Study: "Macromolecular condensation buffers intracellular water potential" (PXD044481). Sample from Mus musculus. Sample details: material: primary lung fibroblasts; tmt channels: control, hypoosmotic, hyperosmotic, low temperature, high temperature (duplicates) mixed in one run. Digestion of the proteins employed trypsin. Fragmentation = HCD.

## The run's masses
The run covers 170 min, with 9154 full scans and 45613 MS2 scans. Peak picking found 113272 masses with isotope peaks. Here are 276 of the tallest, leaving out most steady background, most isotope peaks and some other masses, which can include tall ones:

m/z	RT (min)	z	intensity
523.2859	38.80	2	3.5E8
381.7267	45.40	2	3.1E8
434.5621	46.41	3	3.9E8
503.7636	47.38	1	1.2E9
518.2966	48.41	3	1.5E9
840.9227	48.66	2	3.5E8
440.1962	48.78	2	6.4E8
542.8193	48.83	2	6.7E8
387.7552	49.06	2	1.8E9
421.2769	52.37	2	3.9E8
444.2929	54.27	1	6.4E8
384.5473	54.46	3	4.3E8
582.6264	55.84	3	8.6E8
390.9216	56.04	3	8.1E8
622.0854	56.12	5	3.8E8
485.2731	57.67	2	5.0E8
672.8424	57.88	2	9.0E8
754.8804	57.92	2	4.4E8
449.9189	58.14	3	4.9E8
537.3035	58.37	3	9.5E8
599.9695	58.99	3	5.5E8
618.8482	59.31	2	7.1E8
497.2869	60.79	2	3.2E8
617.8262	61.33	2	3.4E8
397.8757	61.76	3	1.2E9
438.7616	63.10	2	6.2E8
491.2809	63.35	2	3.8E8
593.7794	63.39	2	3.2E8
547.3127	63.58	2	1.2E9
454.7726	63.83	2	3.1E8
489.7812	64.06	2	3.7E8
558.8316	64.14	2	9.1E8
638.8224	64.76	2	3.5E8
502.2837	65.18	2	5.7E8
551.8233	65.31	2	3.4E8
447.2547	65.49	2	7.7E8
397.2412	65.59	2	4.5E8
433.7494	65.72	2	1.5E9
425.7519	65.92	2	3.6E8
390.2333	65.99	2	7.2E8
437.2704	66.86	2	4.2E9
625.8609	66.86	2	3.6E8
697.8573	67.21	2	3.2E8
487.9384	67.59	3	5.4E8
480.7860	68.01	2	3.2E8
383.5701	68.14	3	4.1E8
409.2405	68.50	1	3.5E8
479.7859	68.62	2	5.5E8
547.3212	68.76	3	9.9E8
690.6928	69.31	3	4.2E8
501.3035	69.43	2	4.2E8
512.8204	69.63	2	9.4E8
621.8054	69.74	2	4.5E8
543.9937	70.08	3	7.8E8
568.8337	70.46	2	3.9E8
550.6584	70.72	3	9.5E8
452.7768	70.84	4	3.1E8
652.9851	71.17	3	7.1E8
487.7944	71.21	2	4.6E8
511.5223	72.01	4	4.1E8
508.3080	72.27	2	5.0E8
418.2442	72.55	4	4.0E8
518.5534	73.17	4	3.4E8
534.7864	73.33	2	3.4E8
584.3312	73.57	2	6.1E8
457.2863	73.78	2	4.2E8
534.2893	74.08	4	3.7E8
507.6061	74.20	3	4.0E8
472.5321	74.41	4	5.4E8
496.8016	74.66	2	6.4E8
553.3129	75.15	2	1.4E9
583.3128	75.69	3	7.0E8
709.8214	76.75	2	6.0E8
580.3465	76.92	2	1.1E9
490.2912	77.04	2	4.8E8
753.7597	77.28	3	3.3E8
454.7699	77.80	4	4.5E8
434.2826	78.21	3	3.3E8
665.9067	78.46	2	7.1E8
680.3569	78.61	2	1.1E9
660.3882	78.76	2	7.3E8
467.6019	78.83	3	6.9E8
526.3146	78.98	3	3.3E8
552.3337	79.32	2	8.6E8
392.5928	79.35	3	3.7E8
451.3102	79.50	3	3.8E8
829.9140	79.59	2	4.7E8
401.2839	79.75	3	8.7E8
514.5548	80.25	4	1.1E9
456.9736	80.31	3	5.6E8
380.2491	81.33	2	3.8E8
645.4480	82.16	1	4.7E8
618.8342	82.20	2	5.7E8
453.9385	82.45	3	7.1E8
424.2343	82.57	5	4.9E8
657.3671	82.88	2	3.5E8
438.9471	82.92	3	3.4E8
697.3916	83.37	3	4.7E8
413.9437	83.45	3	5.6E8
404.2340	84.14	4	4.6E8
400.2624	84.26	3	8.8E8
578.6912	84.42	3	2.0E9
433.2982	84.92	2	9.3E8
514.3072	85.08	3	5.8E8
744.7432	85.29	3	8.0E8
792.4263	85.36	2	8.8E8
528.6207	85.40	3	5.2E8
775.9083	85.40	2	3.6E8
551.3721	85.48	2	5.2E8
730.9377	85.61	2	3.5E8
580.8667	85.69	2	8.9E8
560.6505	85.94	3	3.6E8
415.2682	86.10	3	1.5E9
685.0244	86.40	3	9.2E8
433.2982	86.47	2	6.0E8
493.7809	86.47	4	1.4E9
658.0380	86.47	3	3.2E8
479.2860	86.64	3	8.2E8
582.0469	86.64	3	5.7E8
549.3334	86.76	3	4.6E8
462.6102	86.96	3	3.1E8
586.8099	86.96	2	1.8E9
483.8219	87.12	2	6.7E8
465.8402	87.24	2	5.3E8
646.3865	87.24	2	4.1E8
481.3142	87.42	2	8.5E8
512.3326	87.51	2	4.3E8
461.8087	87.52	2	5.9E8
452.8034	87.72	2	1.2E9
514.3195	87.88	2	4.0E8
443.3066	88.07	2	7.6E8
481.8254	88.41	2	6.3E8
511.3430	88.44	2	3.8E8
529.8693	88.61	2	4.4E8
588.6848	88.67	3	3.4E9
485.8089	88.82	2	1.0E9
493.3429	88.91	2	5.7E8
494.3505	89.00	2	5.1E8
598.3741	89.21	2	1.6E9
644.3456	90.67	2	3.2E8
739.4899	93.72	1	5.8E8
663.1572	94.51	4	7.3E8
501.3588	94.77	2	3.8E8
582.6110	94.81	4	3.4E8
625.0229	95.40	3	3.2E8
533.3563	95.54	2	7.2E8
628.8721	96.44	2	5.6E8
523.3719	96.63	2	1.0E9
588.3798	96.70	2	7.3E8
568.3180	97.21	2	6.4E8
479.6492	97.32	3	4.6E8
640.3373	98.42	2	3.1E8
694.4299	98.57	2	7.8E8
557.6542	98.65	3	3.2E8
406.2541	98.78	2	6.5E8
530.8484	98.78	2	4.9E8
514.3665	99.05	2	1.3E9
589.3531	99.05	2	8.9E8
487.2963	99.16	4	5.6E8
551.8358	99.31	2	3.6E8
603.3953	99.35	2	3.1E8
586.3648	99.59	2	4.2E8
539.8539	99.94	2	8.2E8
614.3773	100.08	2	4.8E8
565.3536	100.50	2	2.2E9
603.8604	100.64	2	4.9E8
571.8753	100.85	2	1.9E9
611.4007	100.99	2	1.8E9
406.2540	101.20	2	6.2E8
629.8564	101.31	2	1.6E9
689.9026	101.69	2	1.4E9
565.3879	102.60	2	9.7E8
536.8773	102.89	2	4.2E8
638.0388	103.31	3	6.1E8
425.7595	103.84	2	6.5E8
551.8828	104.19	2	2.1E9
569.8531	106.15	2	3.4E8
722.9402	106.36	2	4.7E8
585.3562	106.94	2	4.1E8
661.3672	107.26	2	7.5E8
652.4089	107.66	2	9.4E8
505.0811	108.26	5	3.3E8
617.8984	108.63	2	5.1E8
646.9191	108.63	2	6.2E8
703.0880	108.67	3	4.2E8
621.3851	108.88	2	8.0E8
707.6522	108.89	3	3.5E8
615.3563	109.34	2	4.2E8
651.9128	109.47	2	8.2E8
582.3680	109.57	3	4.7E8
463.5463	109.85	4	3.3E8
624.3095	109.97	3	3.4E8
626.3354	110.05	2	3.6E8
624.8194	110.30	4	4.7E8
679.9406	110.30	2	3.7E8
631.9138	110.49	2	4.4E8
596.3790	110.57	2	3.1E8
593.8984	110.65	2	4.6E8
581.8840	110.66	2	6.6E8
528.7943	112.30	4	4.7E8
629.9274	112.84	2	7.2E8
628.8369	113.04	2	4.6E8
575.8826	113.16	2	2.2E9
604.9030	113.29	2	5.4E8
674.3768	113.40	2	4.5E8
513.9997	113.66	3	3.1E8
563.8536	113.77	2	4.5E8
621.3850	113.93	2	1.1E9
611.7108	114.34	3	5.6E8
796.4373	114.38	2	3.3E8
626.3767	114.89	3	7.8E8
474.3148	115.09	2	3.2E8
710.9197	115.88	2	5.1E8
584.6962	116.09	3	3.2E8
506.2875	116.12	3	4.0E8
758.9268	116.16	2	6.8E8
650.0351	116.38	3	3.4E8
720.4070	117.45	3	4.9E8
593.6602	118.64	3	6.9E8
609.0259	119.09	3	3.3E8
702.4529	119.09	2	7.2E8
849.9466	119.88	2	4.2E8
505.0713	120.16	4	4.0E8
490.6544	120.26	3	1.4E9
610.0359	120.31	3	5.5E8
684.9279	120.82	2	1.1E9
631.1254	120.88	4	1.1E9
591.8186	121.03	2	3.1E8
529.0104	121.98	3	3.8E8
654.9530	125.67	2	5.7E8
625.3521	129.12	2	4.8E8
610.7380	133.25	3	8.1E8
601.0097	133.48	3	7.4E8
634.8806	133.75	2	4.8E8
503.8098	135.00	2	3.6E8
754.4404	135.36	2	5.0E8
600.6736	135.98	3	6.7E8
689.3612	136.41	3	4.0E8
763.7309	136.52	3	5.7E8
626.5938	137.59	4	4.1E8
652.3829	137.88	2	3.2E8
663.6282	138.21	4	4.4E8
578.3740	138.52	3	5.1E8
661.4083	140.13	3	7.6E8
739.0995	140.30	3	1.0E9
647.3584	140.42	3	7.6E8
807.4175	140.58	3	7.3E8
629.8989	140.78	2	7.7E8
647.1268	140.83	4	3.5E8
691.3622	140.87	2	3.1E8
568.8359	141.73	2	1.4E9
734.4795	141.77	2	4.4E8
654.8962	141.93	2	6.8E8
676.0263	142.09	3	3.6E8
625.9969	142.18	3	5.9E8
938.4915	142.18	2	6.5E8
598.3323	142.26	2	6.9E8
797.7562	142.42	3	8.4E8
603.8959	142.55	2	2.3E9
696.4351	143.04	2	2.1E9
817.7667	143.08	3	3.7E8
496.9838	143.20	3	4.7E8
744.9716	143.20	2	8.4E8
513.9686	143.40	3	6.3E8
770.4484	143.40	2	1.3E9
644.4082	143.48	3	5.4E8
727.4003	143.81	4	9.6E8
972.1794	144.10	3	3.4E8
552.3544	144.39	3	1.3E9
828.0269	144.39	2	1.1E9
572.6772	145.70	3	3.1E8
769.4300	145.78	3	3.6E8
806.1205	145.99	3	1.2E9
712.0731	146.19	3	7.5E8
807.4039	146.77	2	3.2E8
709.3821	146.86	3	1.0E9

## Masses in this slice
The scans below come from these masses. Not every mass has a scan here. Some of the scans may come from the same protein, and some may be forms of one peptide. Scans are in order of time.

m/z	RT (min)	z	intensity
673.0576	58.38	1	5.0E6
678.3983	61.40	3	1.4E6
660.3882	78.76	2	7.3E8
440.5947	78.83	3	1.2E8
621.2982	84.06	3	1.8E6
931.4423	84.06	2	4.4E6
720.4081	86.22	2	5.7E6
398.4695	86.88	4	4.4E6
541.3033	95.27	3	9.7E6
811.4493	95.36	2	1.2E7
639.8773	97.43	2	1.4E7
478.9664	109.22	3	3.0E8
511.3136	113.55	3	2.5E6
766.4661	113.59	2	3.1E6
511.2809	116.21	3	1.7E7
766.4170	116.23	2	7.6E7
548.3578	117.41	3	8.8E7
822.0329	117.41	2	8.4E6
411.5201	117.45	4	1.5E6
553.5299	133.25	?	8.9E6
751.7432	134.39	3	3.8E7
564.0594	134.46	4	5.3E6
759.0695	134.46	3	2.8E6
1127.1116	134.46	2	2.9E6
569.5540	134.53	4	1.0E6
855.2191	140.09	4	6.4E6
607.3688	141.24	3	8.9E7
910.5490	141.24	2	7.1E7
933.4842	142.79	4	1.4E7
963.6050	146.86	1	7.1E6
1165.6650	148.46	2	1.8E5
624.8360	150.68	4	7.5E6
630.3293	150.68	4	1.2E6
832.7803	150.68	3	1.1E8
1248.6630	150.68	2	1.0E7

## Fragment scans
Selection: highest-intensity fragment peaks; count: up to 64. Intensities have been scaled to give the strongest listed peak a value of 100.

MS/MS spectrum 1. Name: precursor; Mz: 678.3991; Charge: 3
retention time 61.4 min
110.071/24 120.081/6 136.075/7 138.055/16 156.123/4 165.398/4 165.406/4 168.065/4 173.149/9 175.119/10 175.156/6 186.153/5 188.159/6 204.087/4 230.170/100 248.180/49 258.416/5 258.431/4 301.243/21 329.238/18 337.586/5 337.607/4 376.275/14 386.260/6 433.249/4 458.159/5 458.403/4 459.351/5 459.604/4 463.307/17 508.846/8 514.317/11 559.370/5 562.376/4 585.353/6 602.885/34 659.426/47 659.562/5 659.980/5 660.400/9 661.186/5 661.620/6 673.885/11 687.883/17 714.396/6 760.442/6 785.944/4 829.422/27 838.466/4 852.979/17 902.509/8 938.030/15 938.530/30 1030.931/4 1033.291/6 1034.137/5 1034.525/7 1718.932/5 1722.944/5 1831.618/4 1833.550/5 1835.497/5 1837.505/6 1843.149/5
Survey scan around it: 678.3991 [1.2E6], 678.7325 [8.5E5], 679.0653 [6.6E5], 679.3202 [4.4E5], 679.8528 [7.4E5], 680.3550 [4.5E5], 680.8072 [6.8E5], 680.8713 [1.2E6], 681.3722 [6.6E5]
Candidate sequences:
* [TMT6plex]-VGQAEDSTK[TMT6plex]PVSK[TMT6plex], 0.99
Source protein: Nuclear pore complex protein Nup214 (Nup214, Q80U93)
Marked peaks:
tag ion	230.170
a1	301.243
b1	329.238
y1	376.275
b2	386.260
y2	463.307
y5^2	508.846
b3	514.317
y6^2	559.370
y3	562.376
b4	585.353
y7^2	602.885
y4	659.426
y8^2	660.400
b9^2	687.883
b5	714.396
y10^2	760.442
b11^2	785.944
b6	829.422
y12^2	852.979

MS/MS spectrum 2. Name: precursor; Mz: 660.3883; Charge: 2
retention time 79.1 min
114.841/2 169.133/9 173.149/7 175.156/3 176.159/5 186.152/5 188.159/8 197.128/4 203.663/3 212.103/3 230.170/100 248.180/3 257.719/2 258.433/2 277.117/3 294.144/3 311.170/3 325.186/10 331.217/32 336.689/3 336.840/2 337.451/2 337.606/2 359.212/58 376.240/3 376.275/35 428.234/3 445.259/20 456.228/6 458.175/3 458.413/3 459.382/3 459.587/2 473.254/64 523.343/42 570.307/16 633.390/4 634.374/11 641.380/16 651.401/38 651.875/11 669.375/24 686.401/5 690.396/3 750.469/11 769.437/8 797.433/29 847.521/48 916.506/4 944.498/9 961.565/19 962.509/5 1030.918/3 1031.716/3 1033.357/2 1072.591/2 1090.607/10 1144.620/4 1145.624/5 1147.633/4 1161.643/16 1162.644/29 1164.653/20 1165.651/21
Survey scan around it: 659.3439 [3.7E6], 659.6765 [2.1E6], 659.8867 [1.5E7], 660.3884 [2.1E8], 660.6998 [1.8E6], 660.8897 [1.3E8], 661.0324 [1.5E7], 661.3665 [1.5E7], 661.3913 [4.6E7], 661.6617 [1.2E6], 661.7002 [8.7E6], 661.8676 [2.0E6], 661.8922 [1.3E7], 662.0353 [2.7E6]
Candidate sequences:
* [TMT6plex]-ENPVQFK[TMT6plex], 0.99
Source protein: Ezrin (Ezr, P26040)
Marked peaks:
internal-PV-CO	169.133
internal-PV	197.128
internal-NP	212.103
tag ion	230.170
internal-NPV	311.170
internal-PVQ	325.186
a1	331.217
b1	359.212
y1	376.275
a2	445.259
b2-NH3	456.228
b2	473.254
y2	523.343
b3	570.307
y3-H2O	633.390
y3-NH3	634.374
a4	641.380
y3	651.401
precursor-NH3^2	651.875
b4	669.375
y4	750.469
a5	769.437
b5	797.433
y5	847.521
a6	916.506
b6	944.498
y6	961.565

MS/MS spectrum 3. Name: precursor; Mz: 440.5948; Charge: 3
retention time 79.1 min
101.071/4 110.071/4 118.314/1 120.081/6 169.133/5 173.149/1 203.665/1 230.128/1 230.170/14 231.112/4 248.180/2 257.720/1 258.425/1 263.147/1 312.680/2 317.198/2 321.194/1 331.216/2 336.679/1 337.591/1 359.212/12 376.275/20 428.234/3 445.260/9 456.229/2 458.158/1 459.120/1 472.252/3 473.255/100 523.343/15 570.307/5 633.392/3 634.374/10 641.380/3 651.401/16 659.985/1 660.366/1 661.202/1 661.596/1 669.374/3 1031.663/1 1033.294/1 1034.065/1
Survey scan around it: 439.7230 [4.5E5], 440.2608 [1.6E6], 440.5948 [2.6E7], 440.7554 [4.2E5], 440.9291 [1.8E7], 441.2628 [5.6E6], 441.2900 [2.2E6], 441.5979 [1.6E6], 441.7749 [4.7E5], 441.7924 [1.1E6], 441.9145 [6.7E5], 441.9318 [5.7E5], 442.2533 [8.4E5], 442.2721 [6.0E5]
The same neutral mass as scan 2, at another charge and at about the same time. Recurring here: that scan's b1, b2, b3, b4, y1, y2 and y3.
Candidate sequences:
* [TMT6plex]-ENPVQFK[TMT6plex], 0.99
Source protein: Ezrin (Ezr, P26040)
Marked peaks:
Imm-Q	101.071
Imm-F	120.081
tag ion	230.170
y6^3	321.194
a1	331.216
b1	359.212
y1	376.275
a2	445.260
b2-NH3	456.229
internal-PVQF	472.252
b2	473.255
y2	523.343
b3	570.307
y3-H2O	633.392
y3-NH3	634.374
a4	641.380
y3	651.401
b4	669.374

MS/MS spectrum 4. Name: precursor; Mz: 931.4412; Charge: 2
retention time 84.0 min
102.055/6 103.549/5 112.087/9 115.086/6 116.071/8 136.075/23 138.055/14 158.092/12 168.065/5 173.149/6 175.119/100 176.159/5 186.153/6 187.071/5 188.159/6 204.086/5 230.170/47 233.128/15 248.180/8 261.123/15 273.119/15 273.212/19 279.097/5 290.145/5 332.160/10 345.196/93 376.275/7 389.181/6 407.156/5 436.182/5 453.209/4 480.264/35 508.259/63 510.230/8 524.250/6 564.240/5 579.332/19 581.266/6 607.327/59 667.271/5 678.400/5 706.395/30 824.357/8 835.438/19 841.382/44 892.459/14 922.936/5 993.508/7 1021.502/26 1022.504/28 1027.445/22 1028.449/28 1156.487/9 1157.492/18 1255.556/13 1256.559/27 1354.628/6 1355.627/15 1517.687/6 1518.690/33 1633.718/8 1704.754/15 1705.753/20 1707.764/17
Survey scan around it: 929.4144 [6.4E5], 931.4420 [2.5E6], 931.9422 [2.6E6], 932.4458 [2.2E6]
Candidate sequences:
* [TMT6plex]-DYVVEGEPYAGYDR, 0.99
Source protein: Glycosaminoglycan xylosylkinase (Fam20b, Q8VCS3)
Marked peaks:
Imm-E	102.055
Imm-R-NH3	112.087
Imm-Y	136.075
y1-NH3	158.092
y1	175.119
internal-EG	187.071
tag ion	230.170
internal-PY-CO	233.128
internal-PY	261.123
y2-NH3	273.119
internal-YD	279.097
y2	290.145
internal-PYA	332.160
b1	345.196
internal-PYAG	389.181
internal-AGYD	407.156
y3-NH3	436.182
y3	453.209
a2	480.264
b2	508.259
y4	510.230
y5-NH3	564.240
a3	579.332
y5	581.266
b3	607.327
internal-PYAGYD	667.271
a4	678.400
b4	706.395
y7-NH3	824.357
b5	835.438
y7	841.382
b6	892.459
precursor-NH3^2	922.936
a7	993.508
b7	1021.502
b7+i	1022.504
y9	1027.445
y9+i	1028.449
y10	1156.487
y11	1255.556
y12	1354.628
y13	1517.687

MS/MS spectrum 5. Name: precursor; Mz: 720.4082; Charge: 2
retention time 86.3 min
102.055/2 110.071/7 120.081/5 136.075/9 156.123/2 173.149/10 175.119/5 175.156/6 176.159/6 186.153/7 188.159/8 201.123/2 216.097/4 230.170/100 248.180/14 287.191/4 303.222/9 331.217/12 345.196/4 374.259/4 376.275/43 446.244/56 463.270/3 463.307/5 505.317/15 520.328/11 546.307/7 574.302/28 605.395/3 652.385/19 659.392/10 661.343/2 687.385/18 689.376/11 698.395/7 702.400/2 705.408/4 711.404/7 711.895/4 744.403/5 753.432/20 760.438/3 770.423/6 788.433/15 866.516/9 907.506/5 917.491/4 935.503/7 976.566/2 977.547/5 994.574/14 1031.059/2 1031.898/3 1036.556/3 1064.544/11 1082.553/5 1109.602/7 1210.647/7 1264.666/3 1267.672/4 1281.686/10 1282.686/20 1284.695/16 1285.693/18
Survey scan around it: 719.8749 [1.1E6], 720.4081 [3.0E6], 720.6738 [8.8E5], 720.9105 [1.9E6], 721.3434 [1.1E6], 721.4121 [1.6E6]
Candidate sequences:
* [TMT6plex]-TDQLTFEK[TMT6plex], 0.99
Source protein: Dual specificity protein phosphatase 12 (Dusp12, Q9D0T2)
Marked peaks:
Imm-E	102.055
Imm-F	120.081
tag ion	230.170
a1	303.222
b1	331.217
y1	376.275
b2	446.244
y2	505.317
a3	546.307
b3	574.302
y3	652.385
a4	659.392
b4	687.385
precursor-H2O^2	711.404
precursor-NH3^2	711.895
y4	753.432
a5	760.438
b5-H2O	770.423
b5	788.433
y5	866.516
a6	907.506
b6-H2O	917.491
b6	935.503
y6-H2O	976.566
y6-NH3	977.547
y6	994.574
b7	1064.544
y7	1109.602

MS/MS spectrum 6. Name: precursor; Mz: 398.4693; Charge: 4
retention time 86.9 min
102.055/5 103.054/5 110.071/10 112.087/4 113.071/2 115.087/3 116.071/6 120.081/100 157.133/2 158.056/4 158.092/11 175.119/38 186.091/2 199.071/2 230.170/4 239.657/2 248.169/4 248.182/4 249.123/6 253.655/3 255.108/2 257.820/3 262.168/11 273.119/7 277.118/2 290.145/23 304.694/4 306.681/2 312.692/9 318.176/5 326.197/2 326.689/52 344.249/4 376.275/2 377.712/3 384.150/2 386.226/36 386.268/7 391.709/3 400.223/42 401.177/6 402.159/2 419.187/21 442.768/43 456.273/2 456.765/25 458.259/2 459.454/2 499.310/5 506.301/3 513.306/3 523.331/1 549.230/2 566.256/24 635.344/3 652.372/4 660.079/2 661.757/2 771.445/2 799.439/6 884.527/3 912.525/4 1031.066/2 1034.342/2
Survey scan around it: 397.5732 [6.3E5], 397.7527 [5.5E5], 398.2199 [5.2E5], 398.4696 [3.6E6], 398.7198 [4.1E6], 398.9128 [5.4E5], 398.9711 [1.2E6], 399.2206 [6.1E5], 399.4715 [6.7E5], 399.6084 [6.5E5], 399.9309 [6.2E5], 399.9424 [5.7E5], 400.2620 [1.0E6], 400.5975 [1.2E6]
Candidate sequences:
* [TMT6plex]-RHEFLIFEDR, 0.99
Source protein: Uridine 5'-monophosphate synthase (Umps, P13439)
Marked peaks:
Imm-E	102.055
Imm-H	110.071
Imm-R-NH3	112.087
Imm-F	120.081
y1-NH3	158.092
y1	175.119
tag ion	230.170
internal-EF-CO	249.123
b2-NH3^2	253.655
b2^2	262.168
y2-NH3	273.119
internal-EF	277.118
y2	290.145
b3-NH3^2	318.176
b3^2	326.689
b1	386.268
b4-NH3^2	391.709
b4^2	400.223
y3-H2O	401.177
y3-NH3	402.159
y3	419.187
b5^2	456.765
b2-NH3	506.301
b6^2	513.306
b2	523.331
y4-NH3	549.230
y4	566.256
b3-NH3	635.344
b3	652.372
a4	771.445
b4	799.439
a5	884.527
b5	912.525

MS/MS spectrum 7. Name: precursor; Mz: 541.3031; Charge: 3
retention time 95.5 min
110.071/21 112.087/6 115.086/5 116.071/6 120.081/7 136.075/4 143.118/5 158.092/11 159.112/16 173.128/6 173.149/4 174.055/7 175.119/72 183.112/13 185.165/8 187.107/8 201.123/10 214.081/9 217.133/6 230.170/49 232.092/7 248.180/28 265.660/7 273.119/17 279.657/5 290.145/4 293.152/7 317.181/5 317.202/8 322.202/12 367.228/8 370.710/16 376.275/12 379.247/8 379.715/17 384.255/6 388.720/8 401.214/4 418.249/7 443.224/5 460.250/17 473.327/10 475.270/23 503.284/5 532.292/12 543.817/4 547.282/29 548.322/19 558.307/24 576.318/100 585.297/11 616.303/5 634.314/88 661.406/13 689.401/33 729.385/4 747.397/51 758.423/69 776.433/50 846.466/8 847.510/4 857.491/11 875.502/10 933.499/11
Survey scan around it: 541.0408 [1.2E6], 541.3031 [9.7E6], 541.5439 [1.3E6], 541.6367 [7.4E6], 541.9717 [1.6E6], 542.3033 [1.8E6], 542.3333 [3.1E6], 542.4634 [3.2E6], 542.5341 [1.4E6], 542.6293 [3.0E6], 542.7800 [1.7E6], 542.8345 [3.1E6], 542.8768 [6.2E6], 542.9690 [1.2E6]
Candidate sequences:
* [TMT6plex]-STGTISVISSGLDR, 0.99
Source protein: Cadherin-3 (Cdh3, P10287)
Marked peaks:
Imm-R-NH3	112.087
y1-NH3	158.092
internal-SV-CO	159.112
internal-IS-CO	173.128
y1	175.119
internal-IS-H2O	183.112
internal-SV	187.107
internal-IS	201.123
internal-SSG-H2O	214.081
tag ion	230.170
internal-SSG	232.092
y2-NH3	273.119
y2	290.145
b1	317.202
b2	418.249
y4-NH3	443.224
y4	460.250
b3	475.270
y5	547.282
a4	548.322
b4-H2O	558.307
b4	576.318
y6-H2O	616.303
y6	634.314
a5	661.406
b5	689.401
y7-H2O	729.385
y7	747.397
b6-H2O	758.423
b6	776.433
y8	846.466
a7	847.510
b7-H2O	857.491
b7	875.502
y9	933.499

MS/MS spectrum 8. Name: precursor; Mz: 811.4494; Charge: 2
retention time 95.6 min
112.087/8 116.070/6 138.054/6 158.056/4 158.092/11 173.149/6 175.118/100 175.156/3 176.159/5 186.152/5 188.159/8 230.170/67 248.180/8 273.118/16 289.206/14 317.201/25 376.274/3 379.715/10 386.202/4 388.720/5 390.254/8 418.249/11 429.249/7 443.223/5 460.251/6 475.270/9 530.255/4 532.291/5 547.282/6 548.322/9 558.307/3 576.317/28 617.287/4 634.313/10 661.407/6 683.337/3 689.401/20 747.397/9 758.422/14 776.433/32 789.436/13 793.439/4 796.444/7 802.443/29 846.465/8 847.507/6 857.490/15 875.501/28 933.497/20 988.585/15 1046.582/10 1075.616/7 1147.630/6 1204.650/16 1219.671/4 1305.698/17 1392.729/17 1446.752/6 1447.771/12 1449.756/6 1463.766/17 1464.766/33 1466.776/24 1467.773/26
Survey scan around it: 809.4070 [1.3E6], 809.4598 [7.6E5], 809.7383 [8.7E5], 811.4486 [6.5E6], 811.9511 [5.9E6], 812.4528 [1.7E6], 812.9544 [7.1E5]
Same neutral mass as scan 7, at another charge and at about the same time. Shared peaks include scan 7's b7, y1, y4, y5, y6, y7, y8 and y9.
Candidate sequences:
* [TMT6plex]-STGTISVISSGLDR, 0.99
Source protein: Cadherin-3 (Cdh3, P10287)
Marked peaks:
Imm-R-NH3	112.087
y1-NH3	158.092
y1	175.118
tag ion	230.170
y2-NH3	273.118
a1	289.206
b1	317.201
y3-NH3	386.202
a2	390.254
b2	418.249
y4-NH3	443.223
y4	460.251
b3	475.270
y5-NH3	530.255
y5	547.282
a4	548.322
b4-H2O	558.307
b4	576.317
y6-NH3	617.287
y6	634.313
a5	661.407
b5	689.401
y7	747.397
b6-H2O	758.422
b6	776.433
precursor-H2O^2	802.443
y8	846.465
a7	847.507
b7-H2O	857.490
b7	875.501
y9	933.497
b8	988.585
y10	1046.582
b9	1075.616
y11	1147.630
y12	1204.650
b11	1219.671
y13	1305.698
b13	1447.771

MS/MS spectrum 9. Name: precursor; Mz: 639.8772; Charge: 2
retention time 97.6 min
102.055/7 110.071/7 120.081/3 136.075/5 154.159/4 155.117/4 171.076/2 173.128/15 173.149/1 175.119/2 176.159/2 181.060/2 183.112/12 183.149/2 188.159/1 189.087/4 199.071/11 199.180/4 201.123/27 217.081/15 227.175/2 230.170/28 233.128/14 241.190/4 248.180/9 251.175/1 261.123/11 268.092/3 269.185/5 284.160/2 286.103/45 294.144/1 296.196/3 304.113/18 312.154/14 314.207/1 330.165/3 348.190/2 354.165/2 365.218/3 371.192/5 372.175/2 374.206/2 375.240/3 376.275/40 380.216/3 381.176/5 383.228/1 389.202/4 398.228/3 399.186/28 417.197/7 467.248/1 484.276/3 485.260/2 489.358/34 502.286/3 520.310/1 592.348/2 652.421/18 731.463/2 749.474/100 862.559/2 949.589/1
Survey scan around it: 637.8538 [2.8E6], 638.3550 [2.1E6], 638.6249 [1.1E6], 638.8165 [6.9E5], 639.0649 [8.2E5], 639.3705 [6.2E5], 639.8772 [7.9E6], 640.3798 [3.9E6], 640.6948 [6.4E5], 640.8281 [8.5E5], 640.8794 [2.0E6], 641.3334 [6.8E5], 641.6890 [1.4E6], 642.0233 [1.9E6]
Candidate sequences:
* ISESIPYLK[TMT6plex], 0.99
Source protein: Aspartyl/asparaginyl beta-hydroxylase (Asph, Q8BSY0)
Marked peaks:
Imm-E	102.055
Imm-Y	136.075
a2	173.128
b2-H2O	183.112
internal-SE-CO	189.087
internal-SE-H2O	199.071
b2	201.123
internal-SE	217.081
tag ion	230.170
internal-PY-CO	233.128
internal-PY	261.123
internal-SES-H2O	286.103
internal-SES	304.113
b3-H2O	312.154
b3	330.165
internal-IPY	374.206
y4^2	375.240
y1	376.275
a4	389.202
b4-H2O	399.186
b4	417.197
y2	489.358
y3	652.421
y4-H2O	731.463
y4	749.474
y5	862.559
y6	949.589

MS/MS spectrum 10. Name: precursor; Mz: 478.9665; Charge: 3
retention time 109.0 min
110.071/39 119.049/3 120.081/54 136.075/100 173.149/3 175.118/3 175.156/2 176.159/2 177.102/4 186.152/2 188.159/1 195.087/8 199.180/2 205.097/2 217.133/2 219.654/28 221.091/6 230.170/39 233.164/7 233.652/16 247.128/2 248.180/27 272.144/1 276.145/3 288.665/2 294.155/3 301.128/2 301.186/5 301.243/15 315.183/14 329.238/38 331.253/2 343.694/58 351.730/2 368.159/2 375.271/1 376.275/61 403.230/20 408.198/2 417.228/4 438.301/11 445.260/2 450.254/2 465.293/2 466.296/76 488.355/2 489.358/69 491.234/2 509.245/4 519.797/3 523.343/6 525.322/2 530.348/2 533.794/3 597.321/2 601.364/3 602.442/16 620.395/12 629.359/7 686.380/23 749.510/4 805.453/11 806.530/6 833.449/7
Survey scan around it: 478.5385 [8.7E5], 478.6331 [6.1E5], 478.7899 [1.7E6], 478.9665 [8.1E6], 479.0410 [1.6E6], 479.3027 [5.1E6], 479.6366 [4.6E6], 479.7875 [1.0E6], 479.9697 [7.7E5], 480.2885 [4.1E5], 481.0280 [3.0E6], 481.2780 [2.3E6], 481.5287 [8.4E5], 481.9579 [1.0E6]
Candidate sequences:
* [TMT6plex]-VHYGFILK[TMT6plex], 0.99
Source protein: Aspartyl/asparaginyl beta-hydroxylase (Asph, Q8BSY0)
Marked peaks:
Imm-H	110.071
Imm-F	120.081
Imm-Y	136.075
internal-GF-CO	177.102
internal-GF	205.097
internal-YG	221.091
tag ion	230.170
b2^2	233.652
internal-HY	301.128
a1	301.243
b3^2	315.183
b1	329.238
b4^2	343.694
internal-YGF	368.159
y1	376.275
b5^2	417.228
a2	438.301
b2	466.296
y2	489.358
a3	601.364
y3	602.442
b3	629.359
b4	686.380
y4	749.510
a5	805.453
y5	806.530
b5	833.449

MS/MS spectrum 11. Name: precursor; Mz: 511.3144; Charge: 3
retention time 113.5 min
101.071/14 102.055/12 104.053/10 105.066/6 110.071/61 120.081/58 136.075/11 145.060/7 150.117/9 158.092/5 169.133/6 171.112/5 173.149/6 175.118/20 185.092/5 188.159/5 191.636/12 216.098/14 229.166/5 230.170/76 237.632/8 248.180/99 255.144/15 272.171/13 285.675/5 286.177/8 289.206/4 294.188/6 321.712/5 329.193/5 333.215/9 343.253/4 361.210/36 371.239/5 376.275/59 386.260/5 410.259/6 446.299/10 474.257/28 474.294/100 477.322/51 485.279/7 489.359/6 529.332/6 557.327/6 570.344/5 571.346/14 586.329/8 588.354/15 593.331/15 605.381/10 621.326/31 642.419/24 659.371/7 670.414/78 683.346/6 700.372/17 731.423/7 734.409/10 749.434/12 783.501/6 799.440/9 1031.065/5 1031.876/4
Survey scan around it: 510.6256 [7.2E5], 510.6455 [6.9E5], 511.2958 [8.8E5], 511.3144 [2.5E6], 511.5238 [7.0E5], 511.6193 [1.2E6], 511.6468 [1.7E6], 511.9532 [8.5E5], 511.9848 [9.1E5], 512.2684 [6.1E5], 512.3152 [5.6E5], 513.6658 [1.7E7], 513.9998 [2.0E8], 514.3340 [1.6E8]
Candidate sequences:
* [TMT6plex]-MLPVLGSQTK[TMT6plex], 0.99
Source protein: Dual specificity protein phosphatase 12 (Dusp12, Q9D0T2)
Marked peaks:
Imm-Q	101.071
Imm-M	104.053
tag ion	230.170
y3-H2O^2	294.188
a1	333.215
b1	361.210
y1	376.275
a2	446.299
b2	474.294
y2	477.322
b3	571.346
y3-NH3	588.354
y3	605.381
a4	642.419
b4	670.414
y5-H2O	731.423
y5	749.434
b5	783.501

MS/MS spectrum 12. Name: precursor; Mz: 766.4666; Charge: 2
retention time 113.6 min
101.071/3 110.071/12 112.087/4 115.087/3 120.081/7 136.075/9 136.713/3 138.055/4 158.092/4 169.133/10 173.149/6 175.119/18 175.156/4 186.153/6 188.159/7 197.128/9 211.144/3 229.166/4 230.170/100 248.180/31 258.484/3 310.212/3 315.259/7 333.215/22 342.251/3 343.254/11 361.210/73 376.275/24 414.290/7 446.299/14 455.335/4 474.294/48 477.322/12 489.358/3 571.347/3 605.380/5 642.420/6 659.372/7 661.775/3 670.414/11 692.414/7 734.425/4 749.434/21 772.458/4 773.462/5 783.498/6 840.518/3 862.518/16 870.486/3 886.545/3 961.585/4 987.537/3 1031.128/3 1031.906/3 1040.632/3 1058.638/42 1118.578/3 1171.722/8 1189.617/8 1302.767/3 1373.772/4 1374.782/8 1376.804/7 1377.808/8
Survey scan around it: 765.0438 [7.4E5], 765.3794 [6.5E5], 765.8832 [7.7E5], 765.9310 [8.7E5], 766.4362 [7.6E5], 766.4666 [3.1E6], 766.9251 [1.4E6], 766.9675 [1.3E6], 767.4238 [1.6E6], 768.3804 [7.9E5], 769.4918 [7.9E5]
Same neutral mass as scan 11, at another charge and at about the same time. Shared peaks include that scan's b2, b3, b4, b5, y1, y2, y3 and y5.
Candidate sequences:
* [TMT6plex]-MLPVLGSQTK[TMT6plex], 0.99
Source protein: Dual specificity protein phosphatase 12 (Dusp12, Q9D0T2)
Marked peaks:
Imm-Q	101.071
internal-PV-CO	169.133
internal-PV	197.128
internal-LP	211.144
tag ion	230.170
internal-LPV	310.212
a1	333.215
b1	361.210
y1	376.275
a2	446.299
b2	474.294
y2	477.322
b3	571.347
y3	605.380
a4	642.420
b4	670.414
y4	692.414
y5	749.434
b5	783.498
b6	840.518
y6	862.518
y7	961.585
y8-H2O	1040.632
y8	1058.638
y9	1171.722

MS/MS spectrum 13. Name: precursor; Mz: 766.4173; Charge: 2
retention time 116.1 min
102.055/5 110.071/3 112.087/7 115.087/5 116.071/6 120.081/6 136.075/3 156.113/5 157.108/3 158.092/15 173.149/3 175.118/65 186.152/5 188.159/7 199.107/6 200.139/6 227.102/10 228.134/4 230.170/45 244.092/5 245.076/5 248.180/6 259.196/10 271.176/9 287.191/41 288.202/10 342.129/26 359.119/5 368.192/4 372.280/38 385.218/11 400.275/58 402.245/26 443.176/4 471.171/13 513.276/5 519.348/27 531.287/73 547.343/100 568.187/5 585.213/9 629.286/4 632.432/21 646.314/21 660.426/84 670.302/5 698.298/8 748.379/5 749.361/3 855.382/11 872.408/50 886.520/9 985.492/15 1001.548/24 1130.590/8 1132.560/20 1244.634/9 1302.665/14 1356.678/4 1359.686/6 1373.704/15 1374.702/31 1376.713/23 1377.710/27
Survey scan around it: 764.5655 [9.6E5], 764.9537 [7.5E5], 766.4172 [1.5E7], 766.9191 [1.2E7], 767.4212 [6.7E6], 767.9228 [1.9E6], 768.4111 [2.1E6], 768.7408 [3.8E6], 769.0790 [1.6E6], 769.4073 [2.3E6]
Candidate sequences:
* [TMT6plex]-GLFLPEDENLR, 0.99
Source protein: Aspartyl/asparaginyl beta-hydroxylase (Asph, Q8BSY0)
Marked peaks:
Imm-E	102.055
Imm-R-NH3	112.087
Imm-F	120.081
y1-H2O	157.108
y1-NH3	158.092
y1	175.118
internal-PE-CO	199.107
internal-NL-CO	200.139
internal-PE	227.102
internal-NL	228.134
tag ion	230.170
internal-EN	244.092
internal-ED	245.076
a1	259.196
y2-NH3	271.176
b1	287.191
y2	288.202
internal-PED	342.129
internal-DEN	359.119
a2	372.280
y3-NH3	385.218
b2	400.275
y3	402.245
internal-PEDE	471.171
y4-H2O	513.276
a3	519.348
y4	531.287
b3	547.343
internal-PEDEN	585.213
y5-NH3	629.286
a4	632.432
y5	646.314
b4	660.426
internal-PEDENL	698.298
y7-NH3	855.382
y7	872.408
b6	886.520
y8	985.492
b7	1001.548
b8	1130.590
y9	1132.560
b9	1244.634

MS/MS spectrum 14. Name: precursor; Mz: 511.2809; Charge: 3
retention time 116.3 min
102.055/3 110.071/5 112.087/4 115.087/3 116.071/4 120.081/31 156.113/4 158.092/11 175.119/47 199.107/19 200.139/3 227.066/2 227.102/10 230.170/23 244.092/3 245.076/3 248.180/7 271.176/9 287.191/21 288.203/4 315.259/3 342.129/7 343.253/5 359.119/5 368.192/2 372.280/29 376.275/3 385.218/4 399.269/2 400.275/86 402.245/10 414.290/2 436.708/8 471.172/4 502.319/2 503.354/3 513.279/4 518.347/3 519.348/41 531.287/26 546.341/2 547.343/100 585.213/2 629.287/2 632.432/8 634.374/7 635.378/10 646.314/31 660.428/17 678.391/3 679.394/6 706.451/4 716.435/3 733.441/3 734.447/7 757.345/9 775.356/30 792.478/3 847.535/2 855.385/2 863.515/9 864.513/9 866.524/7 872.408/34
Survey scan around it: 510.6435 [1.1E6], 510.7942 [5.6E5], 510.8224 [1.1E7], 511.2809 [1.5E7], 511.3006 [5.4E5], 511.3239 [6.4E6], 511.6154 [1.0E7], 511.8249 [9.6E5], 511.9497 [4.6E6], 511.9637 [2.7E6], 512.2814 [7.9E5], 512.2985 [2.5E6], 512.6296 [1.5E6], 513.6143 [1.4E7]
Same neutral mass as scan 13, at another charge and at about the same time. The peaks in common include that scan's b3, b4, y1, y2, y3, y4, y5 and y7.
Candidate sequences:
* [TMT6plex]-GLFLPEDENLR, 0.99
Source protein: Aspartyl/asparaginyl beta-hydroxylase (Asph, Q8BSY0)
Marked peaks:
Imm-E	102.055
Imm-R-NH3	112.087
Imm-F	120.081
y1-NH3	158.092
y1	175.119
internal-PE-CO	199.107
internal-ED-H2O	227.066
internal-PE	227.102
tag ion	230.170
internal-EN	244.092
internal-ED	245.076
y2-NH3	271.176
b1	287.191
y2	288.203
internal-PED	342.129
internal-DEN	359.119
a2	372.280
y3-NH3	385.218
b2	400.275
y3	402.245
y7^2	436.708
internal-PEDE	471.172
y4-H2O	513.279
a3	519.348
y4	531.287
b3	547.343
internal-PEDEN	585.213
y5-NH3	629.287
a4	632.432
y5	646.314
b4	660.428
y6-H2O	757.345
y6	775.356
y7-NH3	855.385
y7	872.408

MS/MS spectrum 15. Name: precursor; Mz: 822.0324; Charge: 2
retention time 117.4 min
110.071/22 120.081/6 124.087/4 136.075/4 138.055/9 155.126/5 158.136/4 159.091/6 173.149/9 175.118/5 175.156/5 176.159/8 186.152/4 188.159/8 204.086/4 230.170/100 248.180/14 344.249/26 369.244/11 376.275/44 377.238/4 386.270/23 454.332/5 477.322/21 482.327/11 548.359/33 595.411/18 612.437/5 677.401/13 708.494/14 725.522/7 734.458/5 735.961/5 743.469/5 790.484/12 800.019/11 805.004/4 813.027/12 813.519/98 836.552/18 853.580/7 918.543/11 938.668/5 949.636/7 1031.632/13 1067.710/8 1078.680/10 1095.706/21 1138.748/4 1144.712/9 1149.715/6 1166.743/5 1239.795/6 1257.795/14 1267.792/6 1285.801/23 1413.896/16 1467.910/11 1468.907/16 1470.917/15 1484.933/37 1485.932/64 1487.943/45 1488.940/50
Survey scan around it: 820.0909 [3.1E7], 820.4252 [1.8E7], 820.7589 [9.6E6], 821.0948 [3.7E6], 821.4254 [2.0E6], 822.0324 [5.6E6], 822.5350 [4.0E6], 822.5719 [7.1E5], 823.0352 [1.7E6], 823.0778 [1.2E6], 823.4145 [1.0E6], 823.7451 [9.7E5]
Candidate sequences:
* [TMT6plex]-RLLLQLEATK[TMT6plex], 0.99
Source protein: Dynactin subunit 2 (Dctn2, Q99KJ8)
Marked peaks:
tag ion	230.170
y1	376.275
b1	386.270
y2	477.322
b2-NH3	482.327
y3	548.359
b3-NH3	595.411
b3	612.437
y4	677.401
b4-NH3	708.494
b4	725.522
y5	790.484
precursor-H2O^2	813.027
precursor-NH3^2	813.519
b5-NH3	836.552
b5	853.580
y6	918.543
b6-NH3	949.636
y7	1031.632
a7	1067.710
b7-NH3	1078.680
b7	1095.706
a8	1138.748
y8	1144.712
b8-NH3	1149.715
b8	1166.743
a9	1239.795
y9	1257.795
b9	1267.792

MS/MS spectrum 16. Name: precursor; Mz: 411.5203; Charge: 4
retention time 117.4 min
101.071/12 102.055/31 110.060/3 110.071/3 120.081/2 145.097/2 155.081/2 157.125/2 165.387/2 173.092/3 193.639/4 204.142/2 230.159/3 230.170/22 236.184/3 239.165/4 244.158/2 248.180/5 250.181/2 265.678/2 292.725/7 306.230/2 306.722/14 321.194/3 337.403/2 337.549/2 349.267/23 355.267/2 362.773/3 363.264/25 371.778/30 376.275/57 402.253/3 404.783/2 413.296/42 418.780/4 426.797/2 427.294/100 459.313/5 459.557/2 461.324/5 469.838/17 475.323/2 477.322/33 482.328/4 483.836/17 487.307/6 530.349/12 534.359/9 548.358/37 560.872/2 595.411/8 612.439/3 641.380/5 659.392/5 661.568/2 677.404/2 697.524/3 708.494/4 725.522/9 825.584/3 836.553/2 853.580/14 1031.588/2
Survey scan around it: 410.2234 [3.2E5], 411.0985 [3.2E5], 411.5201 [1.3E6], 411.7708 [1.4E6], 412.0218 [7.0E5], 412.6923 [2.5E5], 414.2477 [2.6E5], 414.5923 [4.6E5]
The same neutral mass as scan 15, in a different charge state and at about the same time. Recurring here: that scan's b3, b4, b5, y1, y2, y3 and y4.
Candidate sequences:
* [TMT6plex]-RLLLQLEATK[TMT6plex], 0.99
Source protein: Dynactin subunit 2 (Dctn2, Q99KJ8)
Marked peaks:
Imm-Q	101.071
Imm-E	102.055
internal-AT-CO	145.097
internal-AT-H2O	155.081
internal-AT	173.092
b1^2	193.639
y2-H2O^2	230.159
tag ion	230.170
y2^2	239.165
b2^2	250.181
y3-H2O^2	265.678
b3^2	306.722
b4^2	363.264
y1	376.275
b5-NH3^2	418.780
b5^2	427.294
y2-H2O	459.313
b6-NH3^2	475.323
y2	477.322
b2-NH3	482.328
b6^2	483.836
y3-H2O	530.349
y3	548.358
b3-NH3	595.411
b3	612.439
y4-H2O	659.392
y4	677.404
a4	697.524
b4-NH3	708.494
b4	725.522
a5	825.584
b5-NH3	836.553
b5	853.580

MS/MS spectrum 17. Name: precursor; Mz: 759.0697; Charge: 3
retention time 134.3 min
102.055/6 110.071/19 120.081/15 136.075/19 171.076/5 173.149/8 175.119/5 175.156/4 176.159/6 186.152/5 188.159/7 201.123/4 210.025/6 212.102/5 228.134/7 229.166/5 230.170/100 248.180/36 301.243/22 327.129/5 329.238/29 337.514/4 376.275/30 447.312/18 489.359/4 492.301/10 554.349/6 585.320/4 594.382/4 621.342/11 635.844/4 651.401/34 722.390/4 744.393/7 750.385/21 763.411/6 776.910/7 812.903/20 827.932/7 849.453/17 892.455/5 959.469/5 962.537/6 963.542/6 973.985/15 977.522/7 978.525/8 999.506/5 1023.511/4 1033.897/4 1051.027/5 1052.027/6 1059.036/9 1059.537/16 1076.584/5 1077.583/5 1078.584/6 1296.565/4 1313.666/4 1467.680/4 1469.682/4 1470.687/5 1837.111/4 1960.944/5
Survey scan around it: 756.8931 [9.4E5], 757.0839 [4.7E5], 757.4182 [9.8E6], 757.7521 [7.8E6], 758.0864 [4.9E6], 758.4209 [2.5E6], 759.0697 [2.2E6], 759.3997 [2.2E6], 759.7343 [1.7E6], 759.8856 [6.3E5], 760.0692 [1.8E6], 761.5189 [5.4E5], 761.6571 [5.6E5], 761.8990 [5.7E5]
Candidate sequences:
* [TMT6plex]-VYEEVLNVTPNDGFAK[TMT6plex] with a sodium ion in place of a proton (+21.982 Da); the site is not settled, 0.90
Source protein: Aspartyl/asparaginyl beta-hydroxylase (Asph, Q8BSY0)
Marked peaks:
Imm-E	102.055
Imm-F	120.081
Imm-Y	136.075
internal-VT	201.123
internal-PN	212.102
internal-LN	228.134
tag ion	230.170
a1	301.243
b1	329.238
y1	376.275
y2	447.312
b2	492.301
y3	594.382
b3	621.342
y4	651.401
a4	722.390
b4	750.385
y12^2	763.411
y13^2	827.932
b5	849.453
y14^2	892.455
b6	962.537
b6+i	963.542
y15^2	973.985
y7	999.506
b7	1076.584
b7+i	1077.583
b7+2i	1078.584
y10	1313.666

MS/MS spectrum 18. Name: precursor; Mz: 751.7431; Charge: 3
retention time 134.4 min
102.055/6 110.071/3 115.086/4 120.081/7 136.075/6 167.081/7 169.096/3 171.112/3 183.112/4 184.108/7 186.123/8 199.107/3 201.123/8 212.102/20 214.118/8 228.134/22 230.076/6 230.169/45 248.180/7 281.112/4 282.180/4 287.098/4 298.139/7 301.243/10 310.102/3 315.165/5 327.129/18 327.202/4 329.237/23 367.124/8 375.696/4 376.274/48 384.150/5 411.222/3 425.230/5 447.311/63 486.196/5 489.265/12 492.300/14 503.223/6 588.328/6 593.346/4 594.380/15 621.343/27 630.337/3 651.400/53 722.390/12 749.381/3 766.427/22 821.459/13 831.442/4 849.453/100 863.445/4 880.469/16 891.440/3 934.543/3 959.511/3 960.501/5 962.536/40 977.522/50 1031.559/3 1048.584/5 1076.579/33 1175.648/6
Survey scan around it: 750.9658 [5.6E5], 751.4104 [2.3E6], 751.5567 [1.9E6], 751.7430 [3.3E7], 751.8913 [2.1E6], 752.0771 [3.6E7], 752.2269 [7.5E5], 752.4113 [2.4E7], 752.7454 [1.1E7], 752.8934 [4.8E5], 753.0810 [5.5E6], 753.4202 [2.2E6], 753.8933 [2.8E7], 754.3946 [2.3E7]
Relative to scan 17, the neutral mass is about 21.98 Da lighter. The peaks in common include scan 17's b3, b5, b6, b7, y1, y2, y3 and y4. Shifted by that mass: scan 17's y7 to 977.522.
Candidate sequences:
* [TMT6plex]-VYEEVLNVTPNDGFAK[TMT6plex], 0.99
Source protein: Aspartyl/asparaginyl beta-hydroxylase (Asph, Q8BSY0)
Marked peaks:
Imm-E	102.055
Imm-F	120.081
Imm-Y	136.075
internal-TP-CO	171.112
internal-VT-H2O	183.112
internal-PN-CO	184.108
internal-NV-CO	186.123
internal-TP	199.107
internal-VT	201.123
internal-PN	212.102
internal-NV	214.118
internal-LN	228.134
internal-ND	230.076
tag ion	230.169
internal-NDG	287.098
a1	301.243
internal-NVT	315.165
internal-PND	327.129
internal-VLN	327.202
b1	329.237
y1	376.274
internal-PNDG	384.150
y2	447.311
y7^2	489.265
b2	492.300
a3	593.346
y3	594.380
b3	621.343
y4	651.400
y5	766.427
a5	821.459
b5-H2O	831.442
b5	849.453
y6-NH3	863.445
y6	880.469
a6	934.543
y7-H2O	959.511
y7-NH3	960.501
b6	962.536
y7	977.522
a7	1048.584
b7	1076.579
b8	1175.648

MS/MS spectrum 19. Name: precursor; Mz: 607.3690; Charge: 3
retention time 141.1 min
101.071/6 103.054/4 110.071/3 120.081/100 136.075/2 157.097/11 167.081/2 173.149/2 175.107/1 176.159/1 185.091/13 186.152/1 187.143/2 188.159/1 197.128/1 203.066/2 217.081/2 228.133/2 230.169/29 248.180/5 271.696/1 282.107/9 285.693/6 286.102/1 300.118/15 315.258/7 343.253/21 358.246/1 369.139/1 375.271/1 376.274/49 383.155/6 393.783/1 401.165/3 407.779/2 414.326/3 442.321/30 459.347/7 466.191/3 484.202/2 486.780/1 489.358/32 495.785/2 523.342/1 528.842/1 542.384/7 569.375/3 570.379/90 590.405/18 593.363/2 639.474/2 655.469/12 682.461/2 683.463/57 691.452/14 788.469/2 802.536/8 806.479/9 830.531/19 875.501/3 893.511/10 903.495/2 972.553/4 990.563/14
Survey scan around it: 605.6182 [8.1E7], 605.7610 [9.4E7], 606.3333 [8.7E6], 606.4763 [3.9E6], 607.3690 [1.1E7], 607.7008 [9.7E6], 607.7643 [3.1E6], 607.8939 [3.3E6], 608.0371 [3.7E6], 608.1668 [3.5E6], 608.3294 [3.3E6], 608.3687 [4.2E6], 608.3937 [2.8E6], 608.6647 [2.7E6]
Candidate sequences:
* [TMT6plex]-LVQLFPSDTTLK[TMT6plex], 0.99
Source protein: Aspartyl/asparaginyl beta-hydroxylase (Asph, Q8BSY0)
Marked peaks:
Imm-Q	101.071
Imm-F	120.081
internal-PS-CO	157.097
internal-PS-H2O	167.081
internal-PS	185.091
internal-SD	203.066
internal-DT	217.081
internal-VQ	228.133
tag ion	230.169
internal-PSD-H2O	282.107
internal-PSD	300.118
a1	315.258
b1	343.253
y1	376.274
internal-PSDT	401.165
a2	414.326
b2	442.321
y7-H2O^2	486.780
y2	489.358
y7^2	495.785
a3	542.384
b3	570.379
y3	590.405
a4	655.469
b4	683.463
y4	691.452
y5-H2O	788.469
a5	802.536
y5	806.479
b5	830.531
y6-H2O	875.501
y6	893.511
y7-H2O	972.553
y7	990.563

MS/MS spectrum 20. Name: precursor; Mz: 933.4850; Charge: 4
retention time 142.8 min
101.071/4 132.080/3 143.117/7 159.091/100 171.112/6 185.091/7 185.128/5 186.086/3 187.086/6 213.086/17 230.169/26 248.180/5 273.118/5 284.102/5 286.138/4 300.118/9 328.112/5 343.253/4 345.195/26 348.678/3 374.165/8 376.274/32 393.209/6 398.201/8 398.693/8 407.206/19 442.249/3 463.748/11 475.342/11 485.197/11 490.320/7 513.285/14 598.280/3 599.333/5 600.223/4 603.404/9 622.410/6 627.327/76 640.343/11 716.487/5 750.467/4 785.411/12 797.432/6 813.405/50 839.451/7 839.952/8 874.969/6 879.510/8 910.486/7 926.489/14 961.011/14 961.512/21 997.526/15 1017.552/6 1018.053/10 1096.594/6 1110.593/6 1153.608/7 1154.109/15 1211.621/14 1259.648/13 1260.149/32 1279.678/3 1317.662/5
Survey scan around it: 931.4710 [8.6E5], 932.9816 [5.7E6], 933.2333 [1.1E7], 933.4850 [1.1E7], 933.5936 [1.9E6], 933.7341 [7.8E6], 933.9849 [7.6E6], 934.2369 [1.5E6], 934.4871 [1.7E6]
Candidate sequences:
* [TMT6plex]-DPANWLAVDPDSGQITAAGILDREDEQFVK[TMT6plex] picked at isotope +2, 0.98
Source protein: Cadherin-3 (Cdh3, P10287)
Marked peaks:
Imm-Q	101.071
internal-AV-CO	143.117
Imm-W	159.091
internal-AV	171.112
internal-DP-CO	185.091
internal-LA	185.128
internal-AN	186.086
internal-DP	213.086
tag ion	230.169
internal-SGQ	273.118
internal-AVD	286.138
internal-PDS	300.118
internal-DPD	328.112
b1	345.195
y1	376.274
b2	442.249
y2	475.342
internal-PDSGQ	485.197
b3	513.285
internal-PDSGQI	598.280
a4	599.333
y3	622.410
b4	627.327
y8^2	640.343
y4	750.467
a5	785.411
b5	813.405
y12^2	839.451
y12^2+i	839.952
y13^2	874.969
y5	879.510
y14^2	910.486
b6	926.489
y15^2	961.011
y15^2+i	961.512
b7	997.526
y16^2	1017.552
y16^2+i	1018.053
b8	1096.594
y19^2	1153.608
y19^2+i	1154.109
b9	1211.621
y21^2	1259.648
y21^2+i	1260.149
y8	1279.678

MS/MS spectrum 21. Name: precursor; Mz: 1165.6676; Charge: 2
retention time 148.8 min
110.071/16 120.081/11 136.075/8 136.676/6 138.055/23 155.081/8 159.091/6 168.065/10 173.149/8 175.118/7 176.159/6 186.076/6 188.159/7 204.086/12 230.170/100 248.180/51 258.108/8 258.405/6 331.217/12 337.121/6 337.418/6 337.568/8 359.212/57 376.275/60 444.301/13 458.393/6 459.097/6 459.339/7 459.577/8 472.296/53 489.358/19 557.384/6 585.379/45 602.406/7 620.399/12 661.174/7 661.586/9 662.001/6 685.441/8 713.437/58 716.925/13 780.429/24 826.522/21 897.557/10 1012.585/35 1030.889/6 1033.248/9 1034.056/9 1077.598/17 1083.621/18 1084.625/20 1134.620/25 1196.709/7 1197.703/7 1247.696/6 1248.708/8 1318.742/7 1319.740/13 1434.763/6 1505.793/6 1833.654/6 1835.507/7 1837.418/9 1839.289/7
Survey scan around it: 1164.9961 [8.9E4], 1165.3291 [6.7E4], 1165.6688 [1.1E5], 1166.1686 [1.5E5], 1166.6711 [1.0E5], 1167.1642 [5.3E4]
Candidate sequences:
* [TMT6plex]-ELLQLADALGPSIC[Carbamidomethyl]MLK[TMT6plex], 0.99
Source protein: Uridine 5'-monophosphate synthase (Umps, P13439)
Marked peaks:
internal-GP	155.081
tag ion	230.170
internal-ADA	258.108
a1	331.217
b1	359.212
y1	376.275
a2	444.301
b2	472.296
y2	489.358
a3	557.384
b3	585.379
y3	620.399
a4	685.441
b4	713.437
y4	780.429
b5	826.522
b6	897.557
b7	1012.585
y7	1077.598
b8	1083.621
b8+i	1084.625
y8	1134.620
b9	1196.709
b9+i	1197.703
y9	1247.696
y9+i	1248.708
y10	1318.742

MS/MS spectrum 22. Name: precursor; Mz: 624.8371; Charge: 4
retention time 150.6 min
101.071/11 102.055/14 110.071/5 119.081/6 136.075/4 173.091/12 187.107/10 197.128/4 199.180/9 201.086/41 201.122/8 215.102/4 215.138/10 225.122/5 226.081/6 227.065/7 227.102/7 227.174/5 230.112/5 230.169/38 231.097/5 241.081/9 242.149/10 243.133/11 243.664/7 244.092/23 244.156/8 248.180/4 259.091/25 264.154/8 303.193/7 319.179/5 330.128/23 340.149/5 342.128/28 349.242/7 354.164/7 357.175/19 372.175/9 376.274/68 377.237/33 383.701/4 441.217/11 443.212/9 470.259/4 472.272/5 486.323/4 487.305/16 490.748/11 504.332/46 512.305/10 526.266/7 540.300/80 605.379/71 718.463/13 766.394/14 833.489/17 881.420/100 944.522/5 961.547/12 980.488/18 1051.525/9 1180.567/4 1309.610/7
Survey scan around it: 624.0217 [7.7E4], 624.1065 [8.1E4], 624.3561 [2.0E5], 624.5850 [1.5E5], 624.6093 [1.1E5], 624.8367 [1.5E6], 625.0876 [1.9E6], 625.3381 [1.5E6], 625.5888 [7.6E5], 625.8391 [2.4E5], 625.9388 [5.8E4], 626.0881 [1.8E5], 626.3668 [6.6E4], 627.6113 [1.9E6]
Candidate sequences:
* [TMT6plex]-FYPEDVAEELIQDITQK[TMT6plex], 0.99
Source protein: Ezrin (Ezr, P26040)
Marked peaks:
Imm-Q	101.071
Imm-E	102.055
Imm-Y	136.075
internal-AE-CO	173.091
internal-DV-CO	187.107
internal-IT-H2O	197.128
internal-LI-CO	199.180
internal-AE	201.086
internal-DV	215.102
internal-IT	215.138
internal-EL-H2O	225.122
internal-PE	227.102
internal-LI	227.174
internal-TQ	230.112
tag ion	230.169
internal-EE-CO	231.097
internal-EE-H2O	241.081
internal-IQ	242.149
internal-EL	243.133
internal-QD	244.092
y2-NH3^2	244.156
internal-EE	259.091
y3^2	303.193
internal-AEE	330.128
internal-PED	342.128
a1	349.242
internal-EEL-H2O	354.164
internal-IQD	357.175
internal-EEL	372.175
y1	376.274
b1	377.237
internal-AEEL	443.212
internal-LIQD	470.259
y6-H2O^2	472.272
y2-H2O	486.323
y2-NH3	487.305
y2	504.332
a2	512.305
b2	540.300
y3	605.379
y4	718.463
b4	766.394
y5	833.489
b5	881.420
y6-NH3	944.522
y6	961.547
b6	980.488
b7	1051.525
b8	1180.567
b9	1309.610

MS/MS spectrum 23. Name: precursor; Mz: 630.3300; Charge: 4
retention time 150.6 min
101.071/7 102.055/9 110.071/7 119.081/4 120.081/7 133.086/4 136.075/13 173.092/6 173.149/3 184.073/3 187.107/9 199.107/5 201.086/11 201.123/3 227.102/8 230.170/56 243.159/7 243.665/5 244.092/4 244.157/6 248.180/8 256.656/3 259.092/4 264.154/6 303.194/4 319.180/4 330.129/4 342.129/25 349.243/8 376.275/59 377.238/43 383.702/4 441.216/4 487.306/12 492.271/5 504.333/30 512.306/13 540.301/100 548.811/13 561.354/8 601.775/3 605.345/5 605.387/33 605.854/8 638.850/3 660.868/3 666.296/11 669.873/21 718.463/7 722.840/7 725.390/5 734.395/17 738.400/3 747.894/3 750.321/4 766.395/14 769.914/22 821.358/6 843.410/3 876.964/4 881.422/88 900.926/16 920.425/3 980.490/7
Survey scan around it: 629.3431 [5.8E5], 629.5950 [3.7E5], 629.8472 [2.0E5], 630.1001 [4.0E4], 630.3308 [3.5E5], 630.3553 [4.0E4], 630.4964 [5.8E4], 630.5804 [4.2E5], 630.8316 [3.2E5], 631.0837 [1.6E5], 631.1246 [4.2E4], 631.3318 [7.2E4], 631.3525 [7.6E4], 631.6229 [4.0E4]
Candidate sequences: none found

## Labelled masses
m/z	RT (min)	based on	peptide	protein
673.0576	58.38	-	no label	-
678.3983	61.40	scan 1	[TMT6plex]-VGQAEDSTK[TMT6plex]PVSK[TMT6plex]	Nup214
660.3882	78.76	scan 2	[TMT6plex]-ENPVQFK[TMT6plex]	Ezr
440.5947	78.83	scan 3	[TMT6plex]-ENPVQFK[TMT6plex]	Ezr
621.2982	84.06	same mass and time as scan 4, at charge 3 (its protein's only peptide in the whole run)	[TMT6plex]-DYVVEGEPYAGYDR	Fam20b (rests on one peptide)
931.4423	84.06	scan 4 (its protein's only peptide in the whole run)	[TMT6plex]-DYVVEGEPYAGYDR	Fam20b (rests on one peptide)
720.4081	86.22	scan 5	[TMT6plex]-TDQLTFEK[TMT6plex]	Dusp12
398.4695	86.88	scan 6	[TMT6plex]-RHEFLIFEDR	Umps
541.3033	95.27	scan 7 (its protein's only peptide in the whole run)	[TMT6plex]-STGTISVISSGLDR	Cdh3 (rests on one peptide)
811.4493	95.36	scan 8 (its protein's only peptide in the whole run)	[TMT6plex]-STGTISVISSGLDR	Cdh3 (rests on one peptide)
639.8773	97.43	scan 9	ISESIPYLK[TMT6plex]	Asph
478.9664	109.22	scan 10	[TMT6plex]-VHYGFILK[TMT6plex]	Asph
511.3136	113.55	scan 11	[TMT6plex]-MLPVLGSQTK[TMT6plex]	Dusp12
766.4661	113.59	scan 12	[TMT6plex]-MLPVLGSQTK[TMT6plex]	Dusp12
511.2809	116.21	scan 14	[TMT6plex]-GLFLPEDENLR	Asph
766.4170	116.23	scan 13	[TMT6plex]-GLFLPEDENLR	Asph
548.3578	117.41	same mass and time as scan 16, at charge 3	[TMT6plex]-RLLLQLEATK[TMT6plex]	Dctn2
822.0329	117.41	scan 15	[TMT6plex]-RLLLQLEATK[TMT6plex]	Dctn2
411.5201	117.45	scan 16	[TMT6plex]-RLLLQLEATK[TMT6plex]	Dctn2
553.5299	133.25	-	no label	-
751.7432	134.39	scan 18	[TMT6plex]-VYEEVLNVTPNDGFAK[TMT6plex]	Asph
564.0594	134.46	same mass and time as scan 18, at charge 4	[TMT6plex]-VYEEVLNVTPNDGFAK[TMT6plex]	Asph
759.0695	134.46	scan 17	[TMT6plex]-VYEEVLNVTPNDGFAK[TMT6plex] with a sodium ion in place of a proton (+21.982 Da) (unlocalised)	Asph
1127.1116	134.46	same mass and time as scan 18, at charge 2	[TMT6plex]-VYEEVLNVTPNDGFAK[TMT6plex]	Asph
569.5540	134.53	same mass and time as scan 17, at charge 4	[TMT6plex]-VYEEVLNVTPNDGFAK[TMT6plex] and a sodium ion in place of a proton (+21.982 Da), position not fixed by the fragments	Asph
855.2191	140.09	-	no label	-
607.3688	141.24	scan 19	[TMT6plex]-LVQLFPSDTTLK[TMT6plex]	Asph
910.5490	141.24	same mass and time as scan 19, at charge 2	[TMT6plex]-LVQLFPSDTTLK[TMT6plex]	Asph
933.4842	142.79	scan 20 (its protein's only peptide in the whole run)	[TMT6plex]-DPANWLAVDPDSGQITAAGILDREDEQFVK[TMT6plex] picked at isotope +2	Cdh3 (rests on one peptide)
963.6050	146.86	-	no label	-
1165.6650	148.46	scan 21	[TMT6plex]-ELLQLADALGPSIC[Carbamidomethyl]MLK[TMT6plex]	Umps
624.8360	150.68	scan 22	[TMT6plex]-FYPEDVAEELIQDITQK[TMT6plex]	Ezr
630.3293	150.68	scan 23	no label	-
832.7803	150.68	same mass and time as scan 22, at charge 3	[TMT6plex]-FYPEDVAEELIQDITQK[TMT6plex]	Ezr
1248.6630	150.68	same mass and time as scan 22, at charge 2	[TMT6plex]-FYPEDVAEELIQDITQK[TMT6plex]	Ezr

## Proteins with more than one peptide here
- Scans 2, 3 and 22: 2 peptides of Ezrin (Ezr, P26040). These scans cover residues 73-79 and 84-100 of its 586 residues.
- Scans 5, 11 and 12: 2 peptides of Dual specificity protein phosphatase 12 (Dusp12, Q9D0T2). These scans cover residues 132-139 and 328-337 of its 339 residues.
- Scans 6 and 21: 2 peptides of Uridine 5'-monophosphate synthase (Umps, P13439). These scans cover residues 265-281 and 304-313 of its 481 residues.
- Scans 7, 8 and 20: 2 peptides of Cadherin-3 (Cdh3, P10287). These scans cover residues 267-280 and 473-502 of its 822 residues.
- Scans 9, 10, 13, 14, 17, 18 and 19: 5 peptides of Aspartyl/asparaginyl beta-hydroxylase (Asph, Q8BSY0). These scans cover residues 429-440, 459-482, 487-495 and 593-603 of its 741 residues.